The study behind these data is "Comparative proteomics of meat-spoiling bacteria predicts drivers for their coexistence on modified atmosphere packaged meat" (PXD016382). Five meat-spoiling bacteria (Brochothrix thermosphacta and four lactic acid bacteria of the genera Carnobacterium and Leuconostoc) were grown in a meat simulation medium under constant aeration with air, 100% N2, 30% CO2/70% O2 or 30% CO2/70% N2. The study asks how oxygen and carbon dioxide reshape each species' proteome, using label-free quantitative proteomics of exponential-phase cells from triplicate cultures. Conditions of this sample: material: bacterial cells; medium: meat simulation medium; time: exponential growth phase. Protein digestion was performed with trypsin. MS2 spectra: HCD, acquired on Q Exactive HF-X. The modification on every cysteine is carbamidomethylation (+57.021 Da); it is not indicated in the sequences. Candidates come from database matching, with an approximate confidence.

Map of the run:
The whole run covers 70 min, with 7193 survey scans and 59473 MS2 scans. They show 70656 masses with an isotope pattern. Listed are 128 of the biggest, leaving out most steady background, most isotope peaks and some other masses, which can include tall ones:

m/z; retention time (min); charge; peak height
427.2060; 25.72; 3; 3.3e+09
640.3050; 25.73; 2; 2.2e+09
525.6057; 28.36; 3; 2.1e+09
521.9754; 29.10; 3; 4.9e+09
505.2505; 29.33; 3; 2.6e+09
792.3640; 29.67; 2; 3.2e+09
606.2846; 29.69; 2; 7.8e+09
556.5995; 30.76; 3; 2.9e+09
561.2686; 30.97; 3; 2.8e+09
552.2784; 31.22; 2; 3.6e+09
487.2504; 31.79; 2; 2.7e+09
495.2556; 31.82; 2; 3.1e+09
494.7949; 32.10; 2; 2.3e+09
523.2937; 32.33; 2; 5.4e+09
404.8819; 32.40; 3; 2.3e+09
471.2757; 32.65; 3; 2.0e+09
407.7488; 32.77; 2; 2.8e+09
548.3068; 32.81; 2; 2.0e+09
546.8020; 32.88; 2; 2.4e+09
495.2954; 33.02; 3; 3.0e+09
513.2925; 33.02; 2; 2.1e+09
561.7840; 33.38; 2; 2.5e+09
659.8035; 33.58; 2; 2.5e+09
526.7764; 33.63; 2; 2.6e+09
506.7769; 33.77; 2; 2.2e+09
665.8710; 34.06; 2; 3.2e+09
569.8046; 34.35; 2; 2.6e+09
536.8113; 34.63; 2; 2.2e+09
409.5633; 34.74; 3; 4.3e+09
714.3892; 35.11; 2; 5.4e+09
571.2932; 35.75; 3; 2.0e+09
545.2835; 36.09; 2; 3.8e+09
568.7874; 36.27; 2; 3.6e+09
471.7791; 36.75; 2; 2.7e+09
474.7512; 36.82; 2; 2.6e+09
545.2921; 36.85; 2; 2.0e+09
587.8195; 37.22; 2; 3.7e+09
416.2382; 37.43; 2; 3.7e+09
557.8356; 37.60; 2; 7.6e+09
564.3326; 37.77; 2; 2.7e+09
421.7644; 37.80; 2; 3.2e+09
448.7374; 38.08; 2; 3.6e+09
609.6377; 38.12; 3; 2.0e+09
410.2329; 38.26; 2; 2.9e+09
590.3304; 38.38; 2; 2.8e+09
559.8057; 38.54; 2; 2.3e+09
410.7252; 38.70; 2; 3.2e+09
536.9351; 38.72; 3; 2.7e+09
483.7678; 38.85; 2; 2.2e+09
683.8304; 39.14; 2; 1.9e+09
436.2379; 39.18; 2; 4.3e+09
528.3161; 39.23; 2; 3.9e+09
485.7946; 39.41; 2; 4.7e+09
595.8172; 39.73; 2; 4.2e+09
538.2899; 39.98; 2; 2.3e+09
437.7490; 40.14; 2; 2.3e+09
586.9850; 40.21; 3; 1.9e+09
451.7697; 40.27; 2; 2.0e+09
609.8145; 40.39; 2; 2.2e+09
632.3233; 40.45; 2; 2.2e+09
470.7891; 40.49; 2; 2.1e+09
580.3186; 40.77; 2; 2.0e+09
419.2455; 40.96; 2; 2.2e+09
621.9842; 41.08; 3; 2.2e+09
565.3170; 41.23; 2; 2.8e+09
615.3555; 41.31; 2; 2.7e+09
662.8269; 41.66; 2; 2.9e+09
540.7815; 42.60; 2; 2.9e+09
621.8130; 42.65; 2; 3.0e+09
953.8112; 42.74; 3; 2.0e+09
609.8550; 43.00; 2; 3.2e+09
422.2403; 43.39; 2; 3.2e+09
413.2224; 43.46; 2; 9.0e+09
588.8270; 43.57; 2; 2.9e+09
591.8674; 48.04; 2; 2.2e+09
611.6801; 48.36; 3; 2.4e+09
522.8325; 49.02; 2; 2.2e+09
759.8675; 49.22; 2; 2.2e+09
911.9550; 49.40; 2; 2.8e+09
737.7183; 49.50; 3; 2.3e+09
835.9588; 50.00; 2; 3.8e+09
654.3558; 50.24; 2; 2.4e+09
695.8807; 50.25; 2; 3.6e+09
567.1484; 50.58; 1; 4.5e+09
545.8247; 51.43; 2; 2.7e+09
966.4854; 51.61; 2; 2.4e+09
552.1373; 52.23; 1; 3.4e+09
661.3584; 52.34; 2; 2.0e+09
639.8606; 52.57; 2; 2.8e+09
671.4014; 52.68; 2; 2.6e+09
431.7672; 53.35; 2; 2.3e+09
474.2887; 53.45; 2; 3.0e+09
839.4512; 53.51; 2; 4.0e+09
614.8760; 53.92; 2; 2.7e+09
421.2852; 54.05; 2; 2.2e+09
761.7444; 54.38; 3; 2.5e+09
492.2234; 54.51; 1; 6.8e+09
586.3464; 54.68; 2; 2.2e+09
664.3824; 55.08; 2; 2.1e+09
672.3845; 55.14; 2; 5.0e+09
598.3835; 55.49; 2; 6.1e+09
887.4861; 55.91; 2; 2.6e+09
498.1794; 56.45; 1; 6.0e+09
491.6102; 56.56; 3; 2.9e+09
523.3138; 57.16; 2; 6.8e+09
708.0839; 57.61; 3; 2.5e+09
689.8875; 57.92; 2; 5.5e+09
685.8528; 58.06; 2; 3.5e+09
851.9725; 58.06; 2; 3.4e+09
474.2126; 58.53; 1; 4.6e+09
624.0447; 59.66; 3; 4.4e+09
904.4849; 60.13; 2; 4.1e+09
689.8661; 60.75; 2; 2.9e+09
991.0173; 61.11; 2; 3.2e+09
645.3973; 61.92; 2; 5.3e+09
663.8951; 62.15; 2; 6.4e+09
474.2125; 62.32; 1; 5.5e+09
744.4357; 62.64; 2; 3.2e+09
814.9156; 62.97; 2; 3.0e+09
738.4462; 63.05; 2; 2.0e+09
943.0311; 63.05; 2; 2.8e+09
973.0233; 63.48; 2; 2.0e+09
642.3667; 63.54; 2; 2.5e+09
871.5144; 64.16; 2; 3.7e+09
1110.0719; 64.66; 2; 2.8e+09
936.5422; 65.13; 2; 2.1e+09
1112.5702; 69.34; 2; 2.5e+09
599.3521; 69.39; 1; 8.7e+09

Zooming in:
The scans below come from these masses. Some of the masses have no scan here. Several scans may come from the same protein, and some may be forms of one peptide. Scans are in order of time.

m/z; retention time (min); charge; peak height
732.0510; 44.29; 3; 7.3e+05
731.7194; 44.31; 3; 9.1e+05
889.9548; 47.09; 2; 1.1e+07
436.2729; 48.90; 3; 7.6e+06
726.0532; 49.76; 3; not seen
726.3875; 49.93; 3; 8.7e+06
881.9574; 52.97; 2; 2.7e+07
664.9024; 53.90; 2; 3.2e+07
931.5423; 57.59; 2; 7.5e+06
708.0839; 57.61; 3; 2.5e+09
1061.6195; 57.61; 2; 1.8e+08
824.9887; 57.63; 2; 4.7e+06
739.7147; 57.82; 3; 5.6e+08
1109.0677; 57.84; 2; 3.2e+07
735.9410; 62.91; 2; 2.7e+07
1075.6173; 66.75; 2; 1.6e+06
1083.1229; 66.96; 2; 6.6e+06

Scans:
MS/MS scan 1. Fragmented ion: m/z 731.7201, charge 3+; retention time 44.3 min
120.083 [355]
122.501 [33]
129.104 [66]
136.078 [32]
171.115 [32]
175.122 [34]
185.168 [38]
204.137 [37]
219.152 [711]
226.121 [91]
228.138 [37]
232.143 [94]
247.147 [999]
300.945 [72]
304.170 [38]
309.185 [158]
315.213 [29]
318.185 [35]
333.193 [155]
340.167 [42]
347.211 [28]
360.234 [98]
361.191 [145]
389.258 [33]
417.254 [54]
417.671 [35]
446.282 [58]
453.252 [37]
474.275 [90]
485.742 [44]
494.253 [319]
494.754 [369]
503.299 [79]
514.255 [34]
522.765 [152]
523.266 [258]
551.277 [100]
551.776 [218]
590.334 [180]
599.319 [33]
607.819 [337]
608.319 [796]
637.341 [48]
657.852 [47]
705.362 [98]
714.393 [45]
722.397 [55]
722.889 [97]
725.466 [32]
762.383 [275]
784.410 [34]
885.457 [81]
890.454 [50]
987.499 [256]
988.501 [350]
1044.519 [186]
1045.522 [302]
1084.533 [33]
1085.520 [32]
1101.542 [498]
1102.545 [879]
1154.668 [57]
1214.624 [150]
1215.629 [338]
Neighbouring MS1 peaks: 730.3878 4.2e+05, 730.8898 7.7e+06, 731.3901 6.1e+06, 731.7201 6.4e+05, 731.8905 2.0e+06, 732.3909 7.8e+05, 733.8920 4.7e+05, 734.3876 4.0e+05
Possible identities:
1) VADKVLVGGGM[Oxidation]TYTFYAAQGK picked at isotope +1 80%
Protein: Phosphoglycerate kinase (pgk, A0A5F0N648), if the peptide is right
Marked peaks: {"F immonium": 120.083, "y1-H2O": 129.104, "Y immonium": 136.078, "b2": 171.115, "y2": 204.137, "y5": 474.275, "y6": 637.341, "b7": 725.466, "y7": 784.410, "y8": 885.457}

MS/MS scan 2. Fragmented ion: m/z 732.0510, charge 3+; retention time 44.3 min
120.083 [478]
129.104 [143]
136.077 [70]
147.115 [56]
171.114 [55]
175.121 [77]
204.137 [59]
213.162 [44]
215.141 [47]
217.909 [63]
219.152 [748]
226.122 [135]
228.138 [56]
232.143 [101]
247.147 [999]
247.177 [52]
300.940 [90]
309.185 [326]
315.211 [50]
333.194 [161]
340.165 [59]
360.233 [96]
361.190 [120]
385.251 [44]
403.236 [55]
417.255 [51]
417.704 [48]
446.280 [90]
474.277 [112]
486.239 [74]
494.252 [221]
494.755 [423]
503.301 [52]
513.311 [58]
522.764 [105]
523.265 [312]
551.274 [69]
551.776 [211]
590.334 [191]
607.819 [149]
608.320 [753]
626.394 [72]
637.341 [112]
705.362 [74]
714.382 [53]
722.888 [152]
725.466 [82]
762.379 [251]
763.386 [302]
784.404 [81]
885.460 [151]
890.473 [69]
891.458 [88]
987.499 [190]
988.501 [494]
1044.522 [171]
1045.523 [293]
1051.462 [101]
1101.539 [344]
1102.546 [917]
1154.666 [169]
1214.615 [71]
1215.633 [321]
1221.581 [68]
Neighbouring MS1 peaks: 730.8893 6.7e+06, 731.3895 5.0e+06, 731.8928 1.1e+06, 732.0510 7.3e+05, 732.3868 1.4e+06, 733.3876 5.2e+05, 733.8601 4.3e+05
Possible identities:
1) VADKVLVGGGM[Oxidation]TYTFYAAQGK picked at isotope +2 90%
Protein: Phosphoglycerate kinase (pgk, A0A5F0N648)
Marked peaks: {"F immonium": 120.083, "y1-H2O": 129.104, "Y immonium": 136.077, "y1": 147.115, "b2": 171.114, "y2": 204.137, "y4": 403.236, "y5": 474.277, "b5": 513.311, "b6": 626.394, "y6": 637.341, "b7": 725.466, "y7": 784.404, "y8": 885.460}

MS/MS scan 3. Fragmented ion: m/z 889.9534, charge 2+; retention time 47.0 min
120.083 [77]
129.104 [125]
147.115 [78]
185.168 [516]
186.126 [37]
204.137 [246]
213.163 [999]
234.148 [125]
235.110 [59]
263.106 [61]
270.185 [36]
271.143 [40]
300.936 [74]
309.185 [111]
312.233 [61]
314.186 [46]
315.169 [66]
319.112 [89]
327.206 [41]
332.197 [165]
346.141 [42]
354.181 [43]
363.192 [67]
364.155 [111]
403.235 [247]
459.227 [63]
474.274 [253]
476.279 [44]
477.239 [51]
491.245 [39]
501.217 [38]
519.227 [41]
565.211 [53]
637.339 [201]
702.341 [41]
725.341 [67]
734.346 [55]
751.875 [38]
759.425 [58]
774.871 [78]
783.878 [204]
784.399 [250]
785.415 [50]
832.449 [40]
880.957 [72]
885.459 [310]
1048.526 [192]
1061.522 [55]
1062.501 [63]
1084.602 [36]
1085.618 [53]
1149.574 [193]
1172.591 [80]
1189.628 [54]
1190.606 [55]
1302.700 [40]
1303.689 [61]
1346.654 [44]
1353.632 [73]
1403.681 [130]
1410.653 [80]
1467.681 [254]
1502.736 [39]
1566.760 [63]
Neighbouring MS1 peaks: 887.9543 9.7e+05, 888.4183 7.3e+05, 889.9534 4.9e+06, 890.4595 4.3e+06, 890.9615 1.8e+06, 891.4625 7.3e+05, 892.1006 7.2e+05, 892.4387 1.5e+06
Possible identities:
1) VLVGGGM[Oxidation]TYTFYAAQGK 99%
Protein: Phosphoglycerate kinase (pgk, A0A5F0N648)
Marked peaks: {"F immonium": 120.083, "y1-H2O": 129.104, "y1": 147.115, "a2": 185.168, "y2-H2O": 186.126, "y2": 204.137, "b2": 213.163, "int. YA": 235.110, "int. LVG": 270.185, "int. AAQ": 271.143, "b3": 312.233, "y3-H2O": 314.186, "y3-NH3": 315.169, "int. GGGM[Oxidation]": 319.112, "int. LVGG": 327.206, "y3": 332.197, "y4": 403.235, "y5": 474.274, "y6": 637.339, "y14-CH4SO²⁺": 702.341, "y14-H2O²⁺": 725.341, "y14²⁺": 734.346, "y15-CH4SO²⁺": 751.875, "y15-H2O²⁺": 774.871, "y15²⁺": 783.878, "p-H2O²⁺": 880.957, "y8": 885.459, "y9": 1048.526, "y10": 1149.574, "y13-CH4SO": 1346.654, "y12": 1353.632, "y14-CH4SO": 1403.681, "y13": 1410.653, "y14": 1467.681, "y15": 1566.760}

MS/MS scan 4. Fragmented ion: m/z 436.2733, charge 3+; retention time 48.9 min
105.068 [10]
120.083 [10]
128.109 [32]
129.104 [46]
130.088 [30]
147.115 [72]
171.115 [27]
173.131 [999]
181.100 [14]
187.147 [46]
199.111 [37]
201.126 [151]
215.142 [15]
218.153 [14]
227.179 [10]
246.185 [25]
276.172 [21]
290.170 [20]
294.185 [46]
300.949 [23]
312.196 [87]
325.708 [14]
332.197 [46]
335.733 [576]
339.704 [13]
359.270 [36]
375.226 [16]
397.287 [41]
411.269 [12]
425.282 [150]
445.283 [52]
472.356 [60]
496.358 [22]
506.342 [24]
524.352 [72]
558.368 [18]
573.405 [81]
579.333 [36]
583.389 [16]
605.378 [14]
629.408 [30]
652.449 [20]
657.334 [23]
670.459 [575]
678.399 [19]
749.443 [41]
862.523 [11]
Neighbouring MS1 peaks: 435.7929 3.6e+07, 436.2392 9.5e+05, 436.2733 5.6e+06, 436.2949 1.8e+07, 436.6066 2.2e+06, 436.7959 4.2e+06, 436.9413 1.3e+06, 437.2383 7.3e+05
Possible identities:
1) PDRPLVAILGGAK 99%
Protein: Phosphoglycerate kinase (pgk, A0A5F0N648)
Marked peaks: {"y1-H2O": 129.104, "y1-NH3": 130.088, "y1": 147.115, "y2-NH3": 201.126, "y2": 218.153, "b5²⁺": 290.170, "y4": 332.197, "b6²⁺": 339.704, "b7²⁺": 375.226, "y5": 445.283, "y6": 558.368, "b5": 579.333, "y12²⁺": 605.378, "y7": 629.408, "b6": 678.399, "b7": 749.443, "b8": 862.523}

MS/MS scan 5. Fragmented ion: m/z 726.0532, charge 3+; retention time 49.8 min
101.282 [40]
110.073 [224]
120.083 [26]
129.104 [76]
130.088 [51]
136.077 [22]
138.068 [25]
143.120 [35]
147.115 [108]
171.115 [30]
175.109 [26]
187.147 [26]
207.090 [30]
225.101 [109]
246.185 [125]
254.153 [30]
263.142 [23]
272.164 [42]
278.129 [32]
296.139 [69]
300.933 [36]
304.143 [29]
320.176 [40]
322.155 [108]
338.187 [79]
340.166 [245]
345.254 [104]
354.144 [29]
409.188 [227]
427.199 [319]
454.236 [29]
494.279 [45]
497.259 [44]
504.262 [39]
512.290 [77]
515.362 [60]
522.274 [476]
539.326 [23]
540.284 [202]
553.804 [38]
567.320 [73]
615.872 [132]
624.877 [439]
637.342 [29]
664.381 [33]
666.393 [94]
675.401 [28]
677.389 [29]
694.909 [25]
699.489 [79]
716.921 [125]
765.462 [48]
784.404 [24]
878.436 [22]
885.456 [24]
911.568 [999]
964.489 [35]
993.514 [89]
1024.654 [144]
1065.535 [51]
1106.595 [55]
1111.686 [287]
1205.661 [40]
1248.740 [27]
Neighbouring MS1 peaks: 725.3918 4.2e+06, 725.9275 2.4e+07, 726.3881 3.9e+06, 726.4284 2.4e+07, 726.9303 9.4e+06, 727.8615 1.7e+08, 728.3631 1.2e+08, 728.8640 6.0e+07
Relative to scan 3, the neutral mass is about 397.25 Da heavier. Recurring here: that scan's y1, y6 and y8.
Possible identities:
1) VADKVLVGGGMTYTFYAAQGK 65%
Protein: Phosphoglycerate kinase (pgk, A0A5F0N648), if the peptide is right
Marked peaks: {"F immonium": 120.083, "y1-H2O": 129.104, "y1-NH3": 130.088, "Y immonium": 136.077, "a2": 143.120, "y1": 147.115, "b2": 171.115, "y6": 637.342, "b8-NH3": 765.462, "y7": 784.404, "y8": 885.456}
Probably mixed in: TTHSIPDALGIVVK (2+, m/z 725.93): y2 246.185, b3 340.166, y3 345.254, b4 427.199, y5 515.362, b5 540.284, y7 699.489, y9 911.568, b10 993.514, y10 1024.654, b11 1106.595, y11 1111.686, b12 1205.661, y12 1248.740

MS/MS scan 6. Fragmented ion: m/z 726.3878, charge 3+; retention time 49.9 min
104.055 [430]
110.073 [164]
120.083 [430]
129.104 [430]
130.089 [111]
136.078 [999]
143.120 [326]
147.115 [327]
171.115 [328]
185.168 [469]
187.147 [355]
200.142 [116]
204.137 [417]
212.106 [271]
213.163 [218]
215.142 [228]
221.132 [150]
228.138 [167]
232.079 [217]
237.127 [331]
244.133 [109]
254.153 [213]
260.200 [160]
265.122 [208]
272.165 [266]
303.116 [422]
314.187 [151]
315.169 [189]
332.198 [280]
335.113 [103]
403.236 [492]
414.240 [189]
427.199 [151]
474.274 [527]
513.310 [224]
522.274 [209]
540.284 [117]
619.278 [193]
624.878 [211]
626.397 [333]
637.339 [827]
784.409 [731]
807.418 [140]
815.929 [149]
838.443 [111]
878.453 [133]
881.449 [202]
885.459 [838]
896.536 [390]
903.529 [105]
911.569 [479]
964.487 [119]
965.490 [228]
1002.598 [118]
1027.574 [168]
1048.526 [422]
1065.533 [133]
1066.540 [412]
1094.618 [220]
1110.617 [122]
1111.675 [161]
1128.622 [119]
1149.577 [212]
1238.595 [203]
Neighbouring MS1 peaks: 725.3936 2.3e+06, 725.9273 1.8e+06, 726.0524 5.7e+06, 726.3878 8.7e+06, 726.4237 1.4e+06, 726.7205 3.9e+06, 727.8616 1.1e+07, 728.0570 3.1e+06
Possible identities:
1) VADKVLVGGGMTYTFYAAQGK picked at isotope +1 99%
Protein: Phosphoglycerate kinase (pgk, A0A5F0N648)
Marked peaks: {"M immonium": 104.055, "F immonium": 120.083, "y1-H2O": 129.104, "y1-NH3": 130.089, "Y immonium": 136.078, "a2": 143.120, "y1": 147.115, "b2": 171.115, "int. VL-CO": 185.168, "y2": 204.137, "int. VL": 213.163, "int. TY-CO": 237.127, "int. DK": 244.133, "int. TY": 265.122, "int. GGGM": 303.116, "y3-H2O": 314.187, "y3-NH3": 315.169, "y3": 332.198, "y4": 403.236, "b4": 414.240, "y5": 474.274, "b5": 513.310, "b6": 626.397, "y6": 637.339, "y7": 784.409, "b17-H2O²⁺": 878.453, "y8": 885.459, "b10": 896.536, "b11": 1027.574, "y9": 1048.526, "b12-H2O": 1110.617, "b12": 1128.622, "y10": 1149.577}

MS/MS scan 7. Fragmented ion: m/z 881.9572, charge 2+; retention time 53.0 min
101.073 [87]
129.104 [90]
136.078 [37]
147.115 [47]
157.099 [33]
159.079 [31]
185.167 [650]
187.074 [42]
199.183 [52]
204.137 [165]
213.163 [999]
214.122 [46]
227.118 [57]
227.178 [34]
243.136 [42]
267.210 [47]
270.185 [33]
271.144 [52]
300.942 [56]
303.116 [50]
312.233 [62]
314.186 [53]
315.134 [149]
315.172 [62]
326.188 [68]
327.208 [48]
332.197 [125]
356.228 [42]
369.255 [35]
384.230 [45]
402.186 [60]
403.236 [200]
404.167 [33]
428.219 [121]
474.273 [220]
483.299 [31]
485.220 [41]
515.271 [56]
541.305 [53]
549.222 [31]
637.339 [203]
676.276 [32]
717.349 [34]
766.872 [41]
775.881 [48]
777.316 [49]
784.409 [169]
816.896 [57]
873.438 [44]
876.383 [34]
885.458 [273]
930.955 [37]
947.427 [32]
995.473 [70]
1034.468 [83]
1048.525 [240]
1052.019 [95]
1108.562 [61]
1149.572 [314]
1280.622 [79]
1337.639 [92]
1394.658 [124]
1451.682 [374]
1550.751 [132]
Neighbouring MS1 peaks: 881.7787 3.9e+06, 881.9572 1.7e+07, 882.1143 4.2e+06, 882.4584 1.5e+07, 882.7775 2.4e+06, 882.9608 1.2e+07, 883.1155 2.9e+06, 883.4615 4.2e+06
Against scan 3, the neutral mass is about 15.99 Da lighter. The peaks in common include that scan's y2, y3, y4, y5, y6, y8, y9 and y10. Shifted by that mass, divided by the ion's charge: that scan's y12 to 1337.639, y13 to 1394.658, y14 to 1451.682, y15 to 1550.751, y15²⁺ to 775.881.
Possible identities:
1) VLVGGGMTYTFYAAQGK 99%
Protein: Phosphoglycerate kinase (pgk, A0A5F0N648)
Marked peaks: {"Q immonium": 101.073, "y1-H2O": 129.104, "Y immonium": 136.078, "y1": 147.115, "int. VG": 157.099, "a2": 185.167, "y2": 204.137, "b2": 213.163, "int. VGG": 214.122, "int. LVG": 270.185, "int. AAQ": 271.144, "int. GGGM": 303.116, "b3": 312.233, "y3-H2O": 314.186, "y3-NH3": 315.172, "int. LVGG": 327.208, "y3": 332.197, "b4": 369.255, "y4": 403.236, "y5": 474.273, "b6": 483.299, "y6": 637.339, "y15-H2O²⁺": 766.872, "y15²⁺": 775.881, "y7": 784.409, "p-NH3²⁺": 873.438, "y8": 885.458, "y9": 1048.525, "b11-H2O": 1108.562, "y10": 1149.572, "y11": 1280.622, "y12": 1337.639, "y13": 1394.658, "y14": 1451.682, "y15": 1550.751}

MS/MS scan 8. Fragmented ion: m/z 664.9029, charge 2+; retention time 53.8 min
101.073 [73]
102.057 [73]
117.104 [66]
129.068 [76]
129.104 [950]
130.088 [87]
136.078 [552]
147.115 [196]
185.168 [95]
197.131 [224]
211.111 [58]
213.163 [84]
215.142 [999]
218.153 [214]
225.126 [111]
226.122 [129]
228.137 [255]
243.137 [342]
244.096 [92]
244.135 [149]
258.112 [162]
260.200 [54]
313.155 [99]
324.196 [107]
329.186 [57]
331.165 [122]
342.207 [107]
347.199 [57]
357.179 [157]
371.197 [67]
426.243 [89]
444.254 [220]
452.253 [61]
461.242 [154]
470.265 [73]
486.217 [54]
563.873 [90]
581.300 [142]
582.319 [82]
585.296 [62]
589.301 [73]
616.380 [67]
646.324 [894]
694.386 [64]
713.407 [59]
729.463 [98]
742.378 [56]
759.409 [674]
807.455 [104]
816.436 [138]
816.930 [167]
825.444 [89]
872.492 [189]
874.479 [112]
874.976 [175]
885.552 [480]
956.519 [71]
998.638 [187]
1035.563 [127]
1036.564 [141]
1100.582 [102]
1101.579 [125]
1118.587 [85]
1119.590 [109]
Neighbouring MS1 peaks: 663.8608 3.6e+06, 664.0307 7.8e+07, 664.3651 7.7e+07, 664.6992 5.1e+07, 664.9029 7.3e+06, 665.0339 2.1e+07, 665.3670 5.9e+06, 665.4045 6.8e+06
Possible identities:
1) SDKIGVIENLLK 99%
Protein: Phosphoglycerate kinase (pgk, A0A5F0N648)
Marked peaks: {"E immonium": 102.057, "y1-H2O": 129.104, "y1-NH3": 130.088, "y1": 147.115, "y2": 260.200, "b3-H2O": 313.155, "b3": 331.165, "b4-H2O": 426.243, "b4": 444.254, "y10²⁺": 563.873, "y5": 616.380, "y6": 729.463, "b8-NH3": 825.444, "y8": 885.552, "b9": 956.519, "y9": 998.638}

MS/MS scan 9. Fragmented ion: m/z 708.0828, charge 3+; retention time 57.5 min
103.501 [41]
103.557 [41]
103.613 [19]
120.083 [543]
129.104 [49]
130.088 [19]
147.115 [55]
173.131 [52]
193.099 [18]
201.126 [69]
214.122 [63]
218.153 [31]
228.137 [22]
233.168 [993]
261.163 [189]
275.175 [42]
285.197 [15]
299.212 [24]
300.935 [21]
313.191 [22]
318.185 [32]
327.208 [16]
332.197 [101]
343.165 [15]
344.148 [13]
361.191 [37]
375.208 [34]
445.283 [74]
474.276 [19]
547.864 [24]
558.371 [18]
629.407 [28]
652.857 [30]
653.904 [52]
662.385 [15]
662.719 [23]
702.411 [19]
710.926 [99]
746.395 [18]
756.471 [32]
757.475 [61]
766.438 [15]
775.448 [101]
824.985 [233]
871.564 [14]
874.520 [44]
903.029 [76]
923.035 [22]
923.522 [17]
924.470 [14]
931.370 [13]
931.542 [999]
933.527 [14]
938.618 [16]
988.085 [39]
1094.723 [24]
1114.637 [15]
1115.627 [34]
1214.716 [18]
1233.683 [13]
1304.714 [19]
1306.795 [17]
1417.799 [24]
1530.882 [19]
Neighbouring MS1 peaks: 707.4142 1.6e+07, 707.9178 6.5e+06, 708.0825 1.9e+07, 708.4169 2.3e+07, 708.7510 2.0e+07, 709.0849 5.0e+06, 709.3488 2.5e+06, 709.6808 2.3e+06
Compared with scan 4, this peptide measures about 815.43 Da heavier. Shared peaks include that scan's y1, y2, y4, y5, y6 and y7.
Possible identities:
1) FIGGVVENPDRPLVAILGGAK 99%
Protein: Phosphoglycerate kinase (pgk, A0A5F0N648)
Marked peaks: {"F immonium": 120.083, "y1-H2O": 129.104, "y1-NH3": 130.088, "y1": 147.115, "y2-NH3": 201.126, "int. GGV": 214.122, "y2": 218.153, "int. IGG": 228.137, "a2": 233.168, "b2": 261.163, "y3": 275.175, "int. GGVV": 313.191, "b3": 318.185, "int. IGGV": 327.208, "y4": 332.197, "int. VEN": 343.165, "b4": 375.208, "y5": 445.283, "b5": 474.276, "y11²⁺": 547.864, "y6": 558.371, "y7": 629.407, "y13²⁺": 653.904, "y14-NH3²⁺": 702.411, "y14²⁺": 710.926, "y15-H2O²⁺": 766.438, "y15²⁺": 775.448, "y16²⁺": 824.985, "y17²⁺": 874.520, "y18²⁺": 903.029, "y19-NH3²⁺": 923.035, "y19²⁺": 931.542, "y10": 938.618, "y20²⁺": 988.085, "y11": 1094.723, "y13": 1306.795}

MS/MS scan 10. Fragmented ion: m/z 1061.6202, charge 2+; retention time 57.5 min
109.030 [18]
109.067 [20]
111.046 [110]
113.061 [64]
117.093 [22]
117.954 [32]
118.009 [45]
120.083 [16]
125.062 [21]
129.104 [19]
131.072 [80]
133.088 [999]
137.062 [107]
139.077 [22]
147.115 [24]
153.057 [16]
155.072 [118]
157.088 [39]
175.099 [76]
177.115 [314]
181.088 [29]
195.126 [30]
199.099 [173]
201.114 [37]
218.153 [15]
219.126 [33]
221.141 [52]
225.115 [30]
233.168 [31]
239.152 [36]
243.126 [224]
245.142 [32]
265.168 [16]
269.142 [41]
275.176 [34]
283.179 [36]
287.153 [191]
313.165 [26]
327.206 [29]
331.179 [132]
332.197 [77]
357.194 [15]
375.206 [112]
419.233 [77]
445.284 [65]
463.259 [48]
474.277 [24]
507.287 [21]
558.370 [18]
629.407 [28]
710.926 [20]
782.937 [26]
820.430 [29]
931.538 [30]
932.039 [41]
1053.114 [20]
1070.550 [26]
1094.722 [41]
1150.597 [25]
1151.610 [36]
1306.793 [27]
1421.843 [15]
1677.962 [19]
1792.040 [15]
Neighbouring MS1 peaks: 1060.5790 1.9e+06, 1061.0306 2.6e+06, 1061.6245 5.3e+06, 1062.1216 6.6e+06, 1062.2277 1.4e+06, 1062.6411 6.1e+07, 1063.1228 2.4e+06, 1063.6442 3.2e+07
The same neutral mass as scan 9, in a different charge state and at about the same time. The peaks in common include that scan's y4, y5, y6, y7, y11, y13, y14²⁺ and y19²⁺.
Possible identities:
1) FIGGVVENPDRPLVAILGGAK 90%
Protein: Phosphoglycerate kinase (pgk, A0A5F0N648)
Marked peaks: {"F immonium": 120.083, "y1-H2O": 129.104, "y1": 147.115, "y2": 218.153, "a2": 233.168, "y3": 275.176, "y4": 332.197, "b4-H2O": 357.194, "b4": 375.206, "y5": 445.284, "b5": 474.277, "y6": 558.370, "y7": 629.407, "y14²⁺": 710.926, "b15²⁺": 782.937, "y19²⁺": 931.538, "y19²⁺ 13C": 932.039, "p-NH3²⁺": 1053.114, "y11": 1094.722, "y13": 1306.793, "b16": 1677.962}

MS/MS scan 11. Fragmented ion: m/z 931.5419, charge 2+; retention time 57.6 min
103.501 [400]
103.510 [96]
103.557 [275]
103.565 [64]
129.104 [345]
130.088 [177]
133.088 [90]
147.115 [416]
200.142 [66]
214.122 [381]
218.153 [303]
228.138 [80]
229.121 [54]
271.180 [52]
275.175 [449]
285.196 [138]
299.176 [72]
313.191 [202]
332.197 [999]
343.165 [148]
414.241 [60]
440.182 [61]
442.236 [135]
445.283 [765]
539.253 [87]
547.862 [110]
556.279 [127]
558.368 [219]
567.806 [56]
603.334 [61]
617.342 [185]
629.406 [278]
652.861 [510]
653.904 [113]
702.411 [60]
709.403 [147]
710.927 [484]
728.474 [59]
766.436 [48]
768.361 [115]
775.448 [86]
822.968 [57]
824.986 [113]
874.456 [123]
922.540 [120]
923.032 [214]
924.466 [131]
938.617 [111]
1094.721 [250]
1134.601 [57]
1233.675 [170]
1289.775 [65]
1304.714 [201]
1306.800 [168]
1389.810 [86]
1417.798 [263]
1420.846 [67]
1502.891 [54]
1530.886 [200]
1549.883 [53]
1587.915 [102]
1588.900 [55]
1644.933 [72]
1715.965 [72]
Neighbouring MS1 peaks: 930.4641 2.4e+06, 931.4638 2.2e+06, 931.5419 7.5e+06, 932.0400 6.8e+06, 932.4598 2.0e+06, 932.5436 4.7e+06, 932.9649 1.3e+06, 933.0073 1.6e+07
Against scan 10, the neutral mass is about 260.16 Da lighter. The two peak together, so the shorter may have broken off the longer in the ion source. Recurring here: scan 10's y3, y4, y5, y6, y7, y11, y13 and y14²⁺. Moved by the same mass, divided by the ion's charge: that scan's b5 to 214.122 (b3 here), b15²⁺ to 652.861 (b13²⁺ here), b16 to 1417.798 (b14 here).
Possible identities:
1) GGVVENPDRPLVAILGGAK 99%
Protein: Phosphoglycerate kinase (pgk, A0A5F0N648)
Marked peaks: {"y1-H2O": 129.104, "y1-NH3": 130.088, "y1": 147.115, "y2-H2O": 200.142, "b3": 214.122, "y2": 218.153, "int. LGG": 228.138, "int. VE": 229.121, "y3": 275.175, "a4": 285.196, "int. LGGA": 299.176, "b4": 313.191, "y4": 332.197, "int. VEN": 343.165, "a5": 414.241, "b5": 442.236, "y5": 445.283, "b6-NH3": 539.253, "y11²⁺": 547.862, "b6": 556.279, "y6": 558.368, "b11²⁺": 567.806, "b12²⁺": 617.342, "y7": 629.406, "b13²⁺": 652.861, "y13²⁺": 653.904, "y14-NH3²⁺": 702.411, "b14²⁺": 709.403, "y14²⁺": 710.927, "y8": 728.474, "b8": 768.361, "y15²⁺": 775.448, "b17²⁺": 822.968, "y16²⁺": 824.986, "p-H2O²⁺": 922.540, "p-NH3²⁺": 923.032, "b9": 924.466, "y10": 938.617, "y11": 1094.721, "b11": 1134.601, "b12": 1233.675, "y13-NH3": 1289.775, "b13": 1304.714, "y13": 1306.800, "a14": 1389.810, "b14": 1417.798, "y14": 1420.846, "a15": 1502.891, "b15": 1530.886, "y15": 1549.883, "b16": 1587.915, "b17": 1644.933, "b18": 1715.965}

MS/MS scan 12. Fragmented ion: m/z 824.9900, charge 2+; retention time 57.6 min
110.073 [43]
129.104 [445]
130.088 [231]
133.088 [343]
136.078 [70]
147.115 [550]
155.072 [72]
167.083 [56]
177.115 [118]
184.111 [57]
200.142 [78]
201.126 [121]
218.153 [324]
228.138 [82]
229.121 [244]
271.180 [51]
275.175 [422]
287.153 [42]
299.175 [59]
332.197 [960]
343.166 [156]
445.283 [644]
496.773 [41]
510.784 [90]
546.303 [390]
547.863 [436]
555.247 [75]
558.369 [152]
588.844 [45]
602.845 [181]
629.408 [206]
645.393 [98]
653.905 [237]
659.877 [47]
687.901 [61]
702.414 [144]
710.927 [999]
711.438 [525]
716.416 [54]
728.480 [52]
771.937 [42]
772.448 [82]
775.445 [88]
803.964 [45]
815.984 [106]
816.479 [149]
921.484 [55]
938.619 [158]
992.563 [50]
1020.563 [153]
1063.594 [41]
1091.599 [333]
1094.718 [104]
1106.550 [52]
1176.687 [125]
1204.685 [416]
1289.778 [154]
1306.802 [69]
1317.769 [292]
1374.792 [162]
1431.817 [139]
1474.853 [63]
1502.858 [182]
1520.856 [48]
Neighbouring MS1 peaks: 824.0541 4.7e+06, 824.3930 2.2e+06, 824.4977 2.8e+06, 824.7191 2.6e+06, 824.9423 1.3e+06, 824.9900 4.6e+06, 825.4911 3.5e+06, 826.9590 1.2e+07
Relative to scan 11, the neutral mass is about 213.10 Da lighter. The peaks in common include scan 11's y8, y10, y11, y11²⁺, y13, y13²⁺, y14²⁺ and y15²⁺. Shifted by that mass, divided by the ion's charge: that scan's b6 to 343.166 (b3 here), b8 to 555.247 (b5 here), b11 to 921.484 (b8 here), b12 to 1020.563 (b9 here), b12²⁺ to 510.784 (b9²⁺ here).
Possible identities:
1) VENPDRPLVAILGGAK 90%
Protein: Phosphoglycerate kinase (pgk, A0A5F0N648)
Marked peaks: {"y1-H2O": 129.104, "y1-NH3": 130.088, "y1": 147.115, "y2-H2O": 200.142, "a2": 201.126, "y2": 218.153, "int. LGG": 228.138, "b2": 229.121, "y3": 275.175, "int. LGGA": 299.175, "y4": 332.197, "b3": 343.166, "y5": 445.283, "b9²⁺": 510.784, "b10²⁺": 546.303, "y11²⁺": 547.863, "b5": 555.247, "y6": 558.369, "b11²⁺": 602.845, "y7": 629.408, "y13-NH3²⁺": 645.393, "y13²⁺": 653.905, "b13²⁺": 687.901, "y14-NH3²⁺": 702.414, "y14²⁺": 710.927, "b14²⁺": 716.416, "y8": 728.480, "y15²⁺": 775.445, "p-H2O²⁺": 815.984, "p-H2O²⁺ 13C": 816.479, "b8": 921.484, "y10": 938.619, "a9": 992.563, "b9": 1020.563, "b10": 1091.599, "y11": 1094.718, "a11": 1176.687, "b11": 1204.685, "y13-NH3": 1289.778, "y13": 1306.802, "b12": 1317.769, "b13": 1374.792, "b14": 1431.817, "a15": 1474.853, "b15": 1502.858}

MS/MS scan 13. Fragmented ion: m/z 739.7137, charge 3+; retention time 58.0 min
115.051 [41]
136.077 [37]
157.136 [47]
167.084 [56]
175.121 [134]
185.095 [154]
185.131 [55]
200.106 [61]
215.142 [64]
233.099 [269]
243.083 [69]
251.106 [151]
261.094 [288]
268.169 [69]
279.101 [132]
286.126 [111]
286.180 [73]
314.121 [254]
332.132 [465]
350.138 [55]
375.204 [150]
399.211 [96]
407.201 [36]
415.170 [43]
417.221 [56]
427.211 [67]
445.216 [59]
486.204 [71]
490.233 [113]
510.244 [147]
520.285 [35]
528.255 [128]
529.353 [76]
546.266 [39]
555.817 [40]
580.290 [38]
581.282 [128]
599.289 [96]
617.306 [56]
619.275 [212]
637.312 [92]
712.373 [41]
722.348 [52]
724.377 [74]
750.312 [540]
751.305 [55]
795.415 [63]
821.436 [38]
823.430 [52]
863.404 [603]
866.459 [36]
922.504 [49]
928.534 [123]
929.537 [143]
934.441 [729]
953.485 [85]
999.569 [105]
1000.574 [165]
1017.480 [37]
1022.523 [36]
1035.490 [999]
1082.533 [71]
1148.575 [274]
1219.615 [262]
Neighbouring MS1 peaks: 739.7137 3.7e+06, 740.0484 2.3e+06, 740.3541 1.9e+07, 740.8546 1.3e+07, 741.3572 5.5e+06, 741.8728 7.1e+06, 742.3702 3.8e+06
Possible identities:
1) AHASNVGIASNLESAAGFLMEK 90%
Protein: Phosphoglycerate kinase (pgk, A0A5F0N648)
Marked peaks: {"y3": 407.201, "y4": 520.285, "b6": 580.290, "b7": 637.312, "y6": 724.377, "y7": 795.415, "b9": 821.436, "y8": 866.459, "y9": 953.485, "y10": 1082.533}
Probably mixed in: EMALTALMEDAER (2+, m/z 740.35): y1 175.121, b2 261.094, b3 332.132, y3 375.204, b4 445.216, y4 490.233, b5 546.266, b6 617.306, y5 619.275, y6 750.312, y7 863.404, y8 934.441, y9 1035.490, y10 1148.575, y11 1219.615

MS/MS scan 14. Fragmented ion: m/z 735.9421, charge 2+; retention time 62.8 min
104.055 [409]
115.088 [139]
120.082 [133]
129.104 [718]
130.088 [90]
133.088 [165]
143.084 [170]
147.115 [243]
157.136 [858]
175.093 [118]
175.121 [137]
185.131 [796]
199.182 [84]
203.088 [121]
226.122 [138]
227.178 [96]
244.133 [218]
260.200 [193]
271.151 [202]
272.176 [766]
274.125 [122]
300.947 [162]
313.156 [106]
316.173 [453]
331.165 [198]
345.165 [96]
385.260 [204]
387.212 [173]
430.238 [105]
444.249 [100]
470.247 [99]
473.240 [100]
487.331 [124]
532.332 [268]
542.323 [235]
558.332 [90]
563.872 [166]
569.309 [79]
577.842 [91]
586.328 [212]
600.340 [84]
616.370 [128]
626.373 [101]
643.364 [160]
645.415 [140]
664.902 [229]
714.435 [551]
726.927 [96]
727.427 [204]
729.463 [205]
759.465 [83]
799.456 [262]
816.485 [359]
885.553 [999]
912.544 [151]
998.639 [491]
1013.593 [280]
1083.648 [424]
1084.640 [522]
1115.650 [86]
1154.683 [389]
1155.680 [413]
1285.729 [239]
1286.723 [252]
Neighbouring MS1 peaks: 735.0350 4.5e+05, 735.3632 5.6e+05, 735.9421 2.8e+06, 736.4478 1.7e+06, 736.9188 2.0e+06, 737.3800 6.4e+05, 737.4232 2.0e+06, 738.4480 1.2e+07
Against scan 8, this peptide measures about 142.08 Da heavier. Recurring here: that scan's y1, y2, y5, y6, y8, y9 and y10²⁺. Moved by the same mass: scan 8's b3 to 473.240 (b4 here), b4 to 586.328 (b5 here).
Possible identities:
1) [Carbamyl]-VSDKIGVIENLLK 90%
Protein: Phosphoglycerate kinase (pgk, A0A5F0N648)
Marked peaks: {"a1": 115.088, "y1-H2O": 129.104, "y1-NH3": 130.088, "b1": 143.084, "y1": 147.115, "y2": 260.200, "int. SDK-H2O": 313.156, "int. SDK": 331.165, "int. SDKI": 444.249, "b4": 473.240, "y4": 487.331, "a5": 558.332, "y10²⁺": 563.872, "b5": 586.328, "y5": 616.370, "y12²⁺": 664.902, "p-NH3²⁺": 727.427, "y6": 729.463, "y8": 885.553, "y9": 998.639}

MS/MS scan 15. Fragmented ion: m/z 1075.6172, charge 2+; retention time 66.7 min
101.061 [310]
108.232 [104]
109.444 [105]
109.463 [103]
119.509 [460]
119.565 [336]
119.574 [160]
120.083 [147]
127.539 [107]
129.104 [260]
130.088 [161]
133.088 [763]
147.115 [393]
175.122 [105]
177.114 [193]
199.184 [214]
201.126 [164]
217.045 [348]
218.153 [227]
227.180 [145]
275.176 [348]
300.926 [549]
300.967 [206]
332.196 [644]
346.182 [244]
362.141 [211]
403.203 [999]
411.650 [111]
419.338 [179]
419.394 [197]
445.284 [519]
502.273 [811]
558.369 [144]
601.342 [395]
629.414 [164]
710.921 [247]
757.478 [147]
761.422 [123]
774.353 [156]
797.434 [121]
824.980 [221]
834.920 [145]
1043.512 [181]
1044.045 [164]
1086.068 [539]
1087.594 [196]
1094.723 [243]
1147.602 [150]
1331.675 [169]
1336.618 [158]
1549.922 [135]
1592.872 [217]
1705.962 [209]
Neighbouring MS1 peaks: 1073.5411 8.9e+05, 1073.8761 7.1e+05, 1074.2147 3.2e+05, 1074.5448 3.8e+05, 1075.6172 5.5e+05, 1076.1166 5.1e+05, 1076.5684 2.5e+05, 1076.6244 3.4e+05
Compared with scan 9, this peptide measures about 27.99 Da heavier. Recurring here: that scan's y3, y4, y5, y6, y7, y11, y14²⁺ and y16²⁺. Moved by the same mass: scan 9's b3 to 346.182, b4 to 403.203, b5 to 502.273.
Possible identities:
1) [Formyl]-FIGGVVENPDRPLVAILGGAK 90%
Protein: Phosphoglycerate kinase (pgk, A0A5F0N648)
Marked peaks: {"F immonium": 120.083, "y1-H2O": 129.104, "y1-NH3": 130.088, "y1": 147.115, "int. IL-CO": 199.184, "y2-NH3": 201.126, "y2": 218.153, "int. IL": 227.180, "y3": 275.176, "y4": 332.196, "b3": 346.182, "b4": 403.203, "y5": 445.284, "b5": 502.273, "y6": 558.369, "b6": 601.342, "y7": 629.414, "y14²⁺": 710.921, "b14²⁺": 761.422, "y16²⁺": 824.980, "y11": 1094.723, "b15": 1592.872, "b16": 1705.962}

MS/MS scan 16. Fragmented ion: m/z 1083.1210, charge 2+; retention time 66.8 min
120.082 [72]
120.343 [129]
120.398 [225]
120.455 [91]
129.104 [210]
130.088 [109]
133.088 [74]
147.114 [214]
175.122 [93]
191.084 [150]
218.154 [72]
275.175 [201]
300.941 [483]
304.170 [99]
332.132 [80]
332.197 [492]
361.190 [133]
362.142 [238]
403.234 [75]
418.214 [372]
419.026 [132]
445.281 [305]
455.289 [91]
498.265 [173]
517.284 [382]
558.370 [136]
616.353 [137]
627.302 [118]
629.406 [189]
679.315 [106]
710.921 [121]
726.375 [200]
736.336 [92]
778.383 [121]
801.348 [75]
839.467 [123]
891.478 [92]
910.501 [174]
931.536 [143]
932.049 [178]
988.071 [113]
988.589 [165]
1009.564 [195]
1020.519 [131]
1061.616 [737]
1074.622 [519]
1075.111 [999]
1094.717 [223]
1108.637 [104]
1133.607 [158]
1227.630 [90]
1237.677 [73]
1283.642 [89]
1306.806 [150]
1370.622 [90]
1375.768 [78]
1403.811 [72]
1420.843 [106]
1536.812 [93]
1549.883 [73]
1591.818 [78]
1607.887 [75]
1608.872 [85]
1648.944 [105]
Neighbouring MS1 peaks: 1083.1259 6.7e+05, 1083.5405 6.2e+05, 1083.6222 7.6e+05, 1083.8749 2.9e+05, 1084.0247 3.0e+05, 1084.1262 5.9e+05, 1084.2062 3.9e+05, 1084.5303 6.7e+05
Against scan 9, the neutral mass is about 43.00 Da heavier. Recurring here: that scan's y5, y6, y7, y11, y13, y14²⁺, y19²⁺ and y20²⁺. Shifted by that mass: that scan's b2 to 304.170, b3 to 361.190, b4 to 418.214, b5 to 517.284.
Possible identities:
1) [Carbamyl]-FIGGVVENPDRPLVAILGGAK 90%
Protein: Phosphoglycerate kinase (pgk, A0A5F0N648)
Marked peaks: {"F immonium": 120.082, "y1-H2O": 129.104, "y1-NH3": 130.088, "y1": 147.114, "b1": 191.084, "y2": 218.154, "y3": 275.175, "b2": 304.170, "y4": 332.197, "b3": 361.190, "b4": 418.214, "y5": 445.281, "b5": 517.284, "y6": 558.370, "b6": 616.353, "y7": 629.406, "y14²⁺": 710.921, "y19²⁺": 931.536, "y20²⁺": 988.071, "p-NH3²⁺": 1074.622, "y11": 1094.717, "b11": 1227.630, "y13": 1306.806, "y14-NH3": 1403.811, "y14": 1420.843, "b14": 1536.812, "y15": 1549.883, "b15": 1607.887, "y16": 1648.944}

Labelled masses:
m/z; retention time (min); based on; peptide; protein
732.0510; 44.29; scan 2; VADKVLVGGGM[Oxidation]TYTFYAAQGK picked at isotope +2; pgk
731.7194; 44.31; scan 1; VADKVLVGGGM[Oxidation]TYTFYAAQGK picked at isotope +1 (uncertain); pgk, if the peptide is right
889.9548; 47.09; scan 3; VLVGGGM[Oxidation]TYTFYAAQGK; pgk
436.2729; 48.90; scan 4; PDRPLVAILGGAK; pgk
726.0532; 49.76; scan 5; VADKVLVGGGMTYTFYAAQGK (uncertain); pgk, if the peptide is right
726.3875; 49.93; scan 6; VADKVLVGGGMTYTFYAAQGK picked at isotope +1; pgk
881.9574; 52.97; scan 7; VLVGGGMTYTFYAAQGK; pgk
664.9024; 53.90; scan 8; SDKIGVIENLLK; pgk
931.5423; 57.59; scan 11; GGVVENPDRPLVAILGGAK; pgk
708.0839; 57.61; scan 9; FIGGVVENPDRPLVAILGGAK; pgk
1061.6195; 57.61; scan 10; FIGGVVENPDRPLVAILGGAK; pgk
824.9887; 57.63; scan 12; VENPDRPLVAILGGAK; pgk
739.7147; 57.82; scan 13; AHASNVGIASNLESAAGFLMEK; pgk
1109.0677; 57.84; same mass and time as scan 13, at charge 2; AHASNVGIASNLESAAGFLMEK; pgk
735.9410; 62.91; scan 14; [Carbamyl]-VSDKIGVIENLLK; pgk
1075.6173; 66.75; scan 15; [Formyl]-FIGGVVENPDRPLVAILGGAK; pgk
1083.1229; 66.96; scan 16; [Carbamyl]-FIGGVVENPDRPLVAILGGAK; pgk

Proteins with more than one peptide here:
- Scans 2, 3, 4, 6, 7, 8, 9, 10, 11, 12, 13, 14, 15 and 16: 9 peptides of Phosphoglycerate kinase (pgk, A0A5F0N648). These scans cover residues 157-178 and 182-236 of its 394 residues. Scans 1 and 5 may belong here too.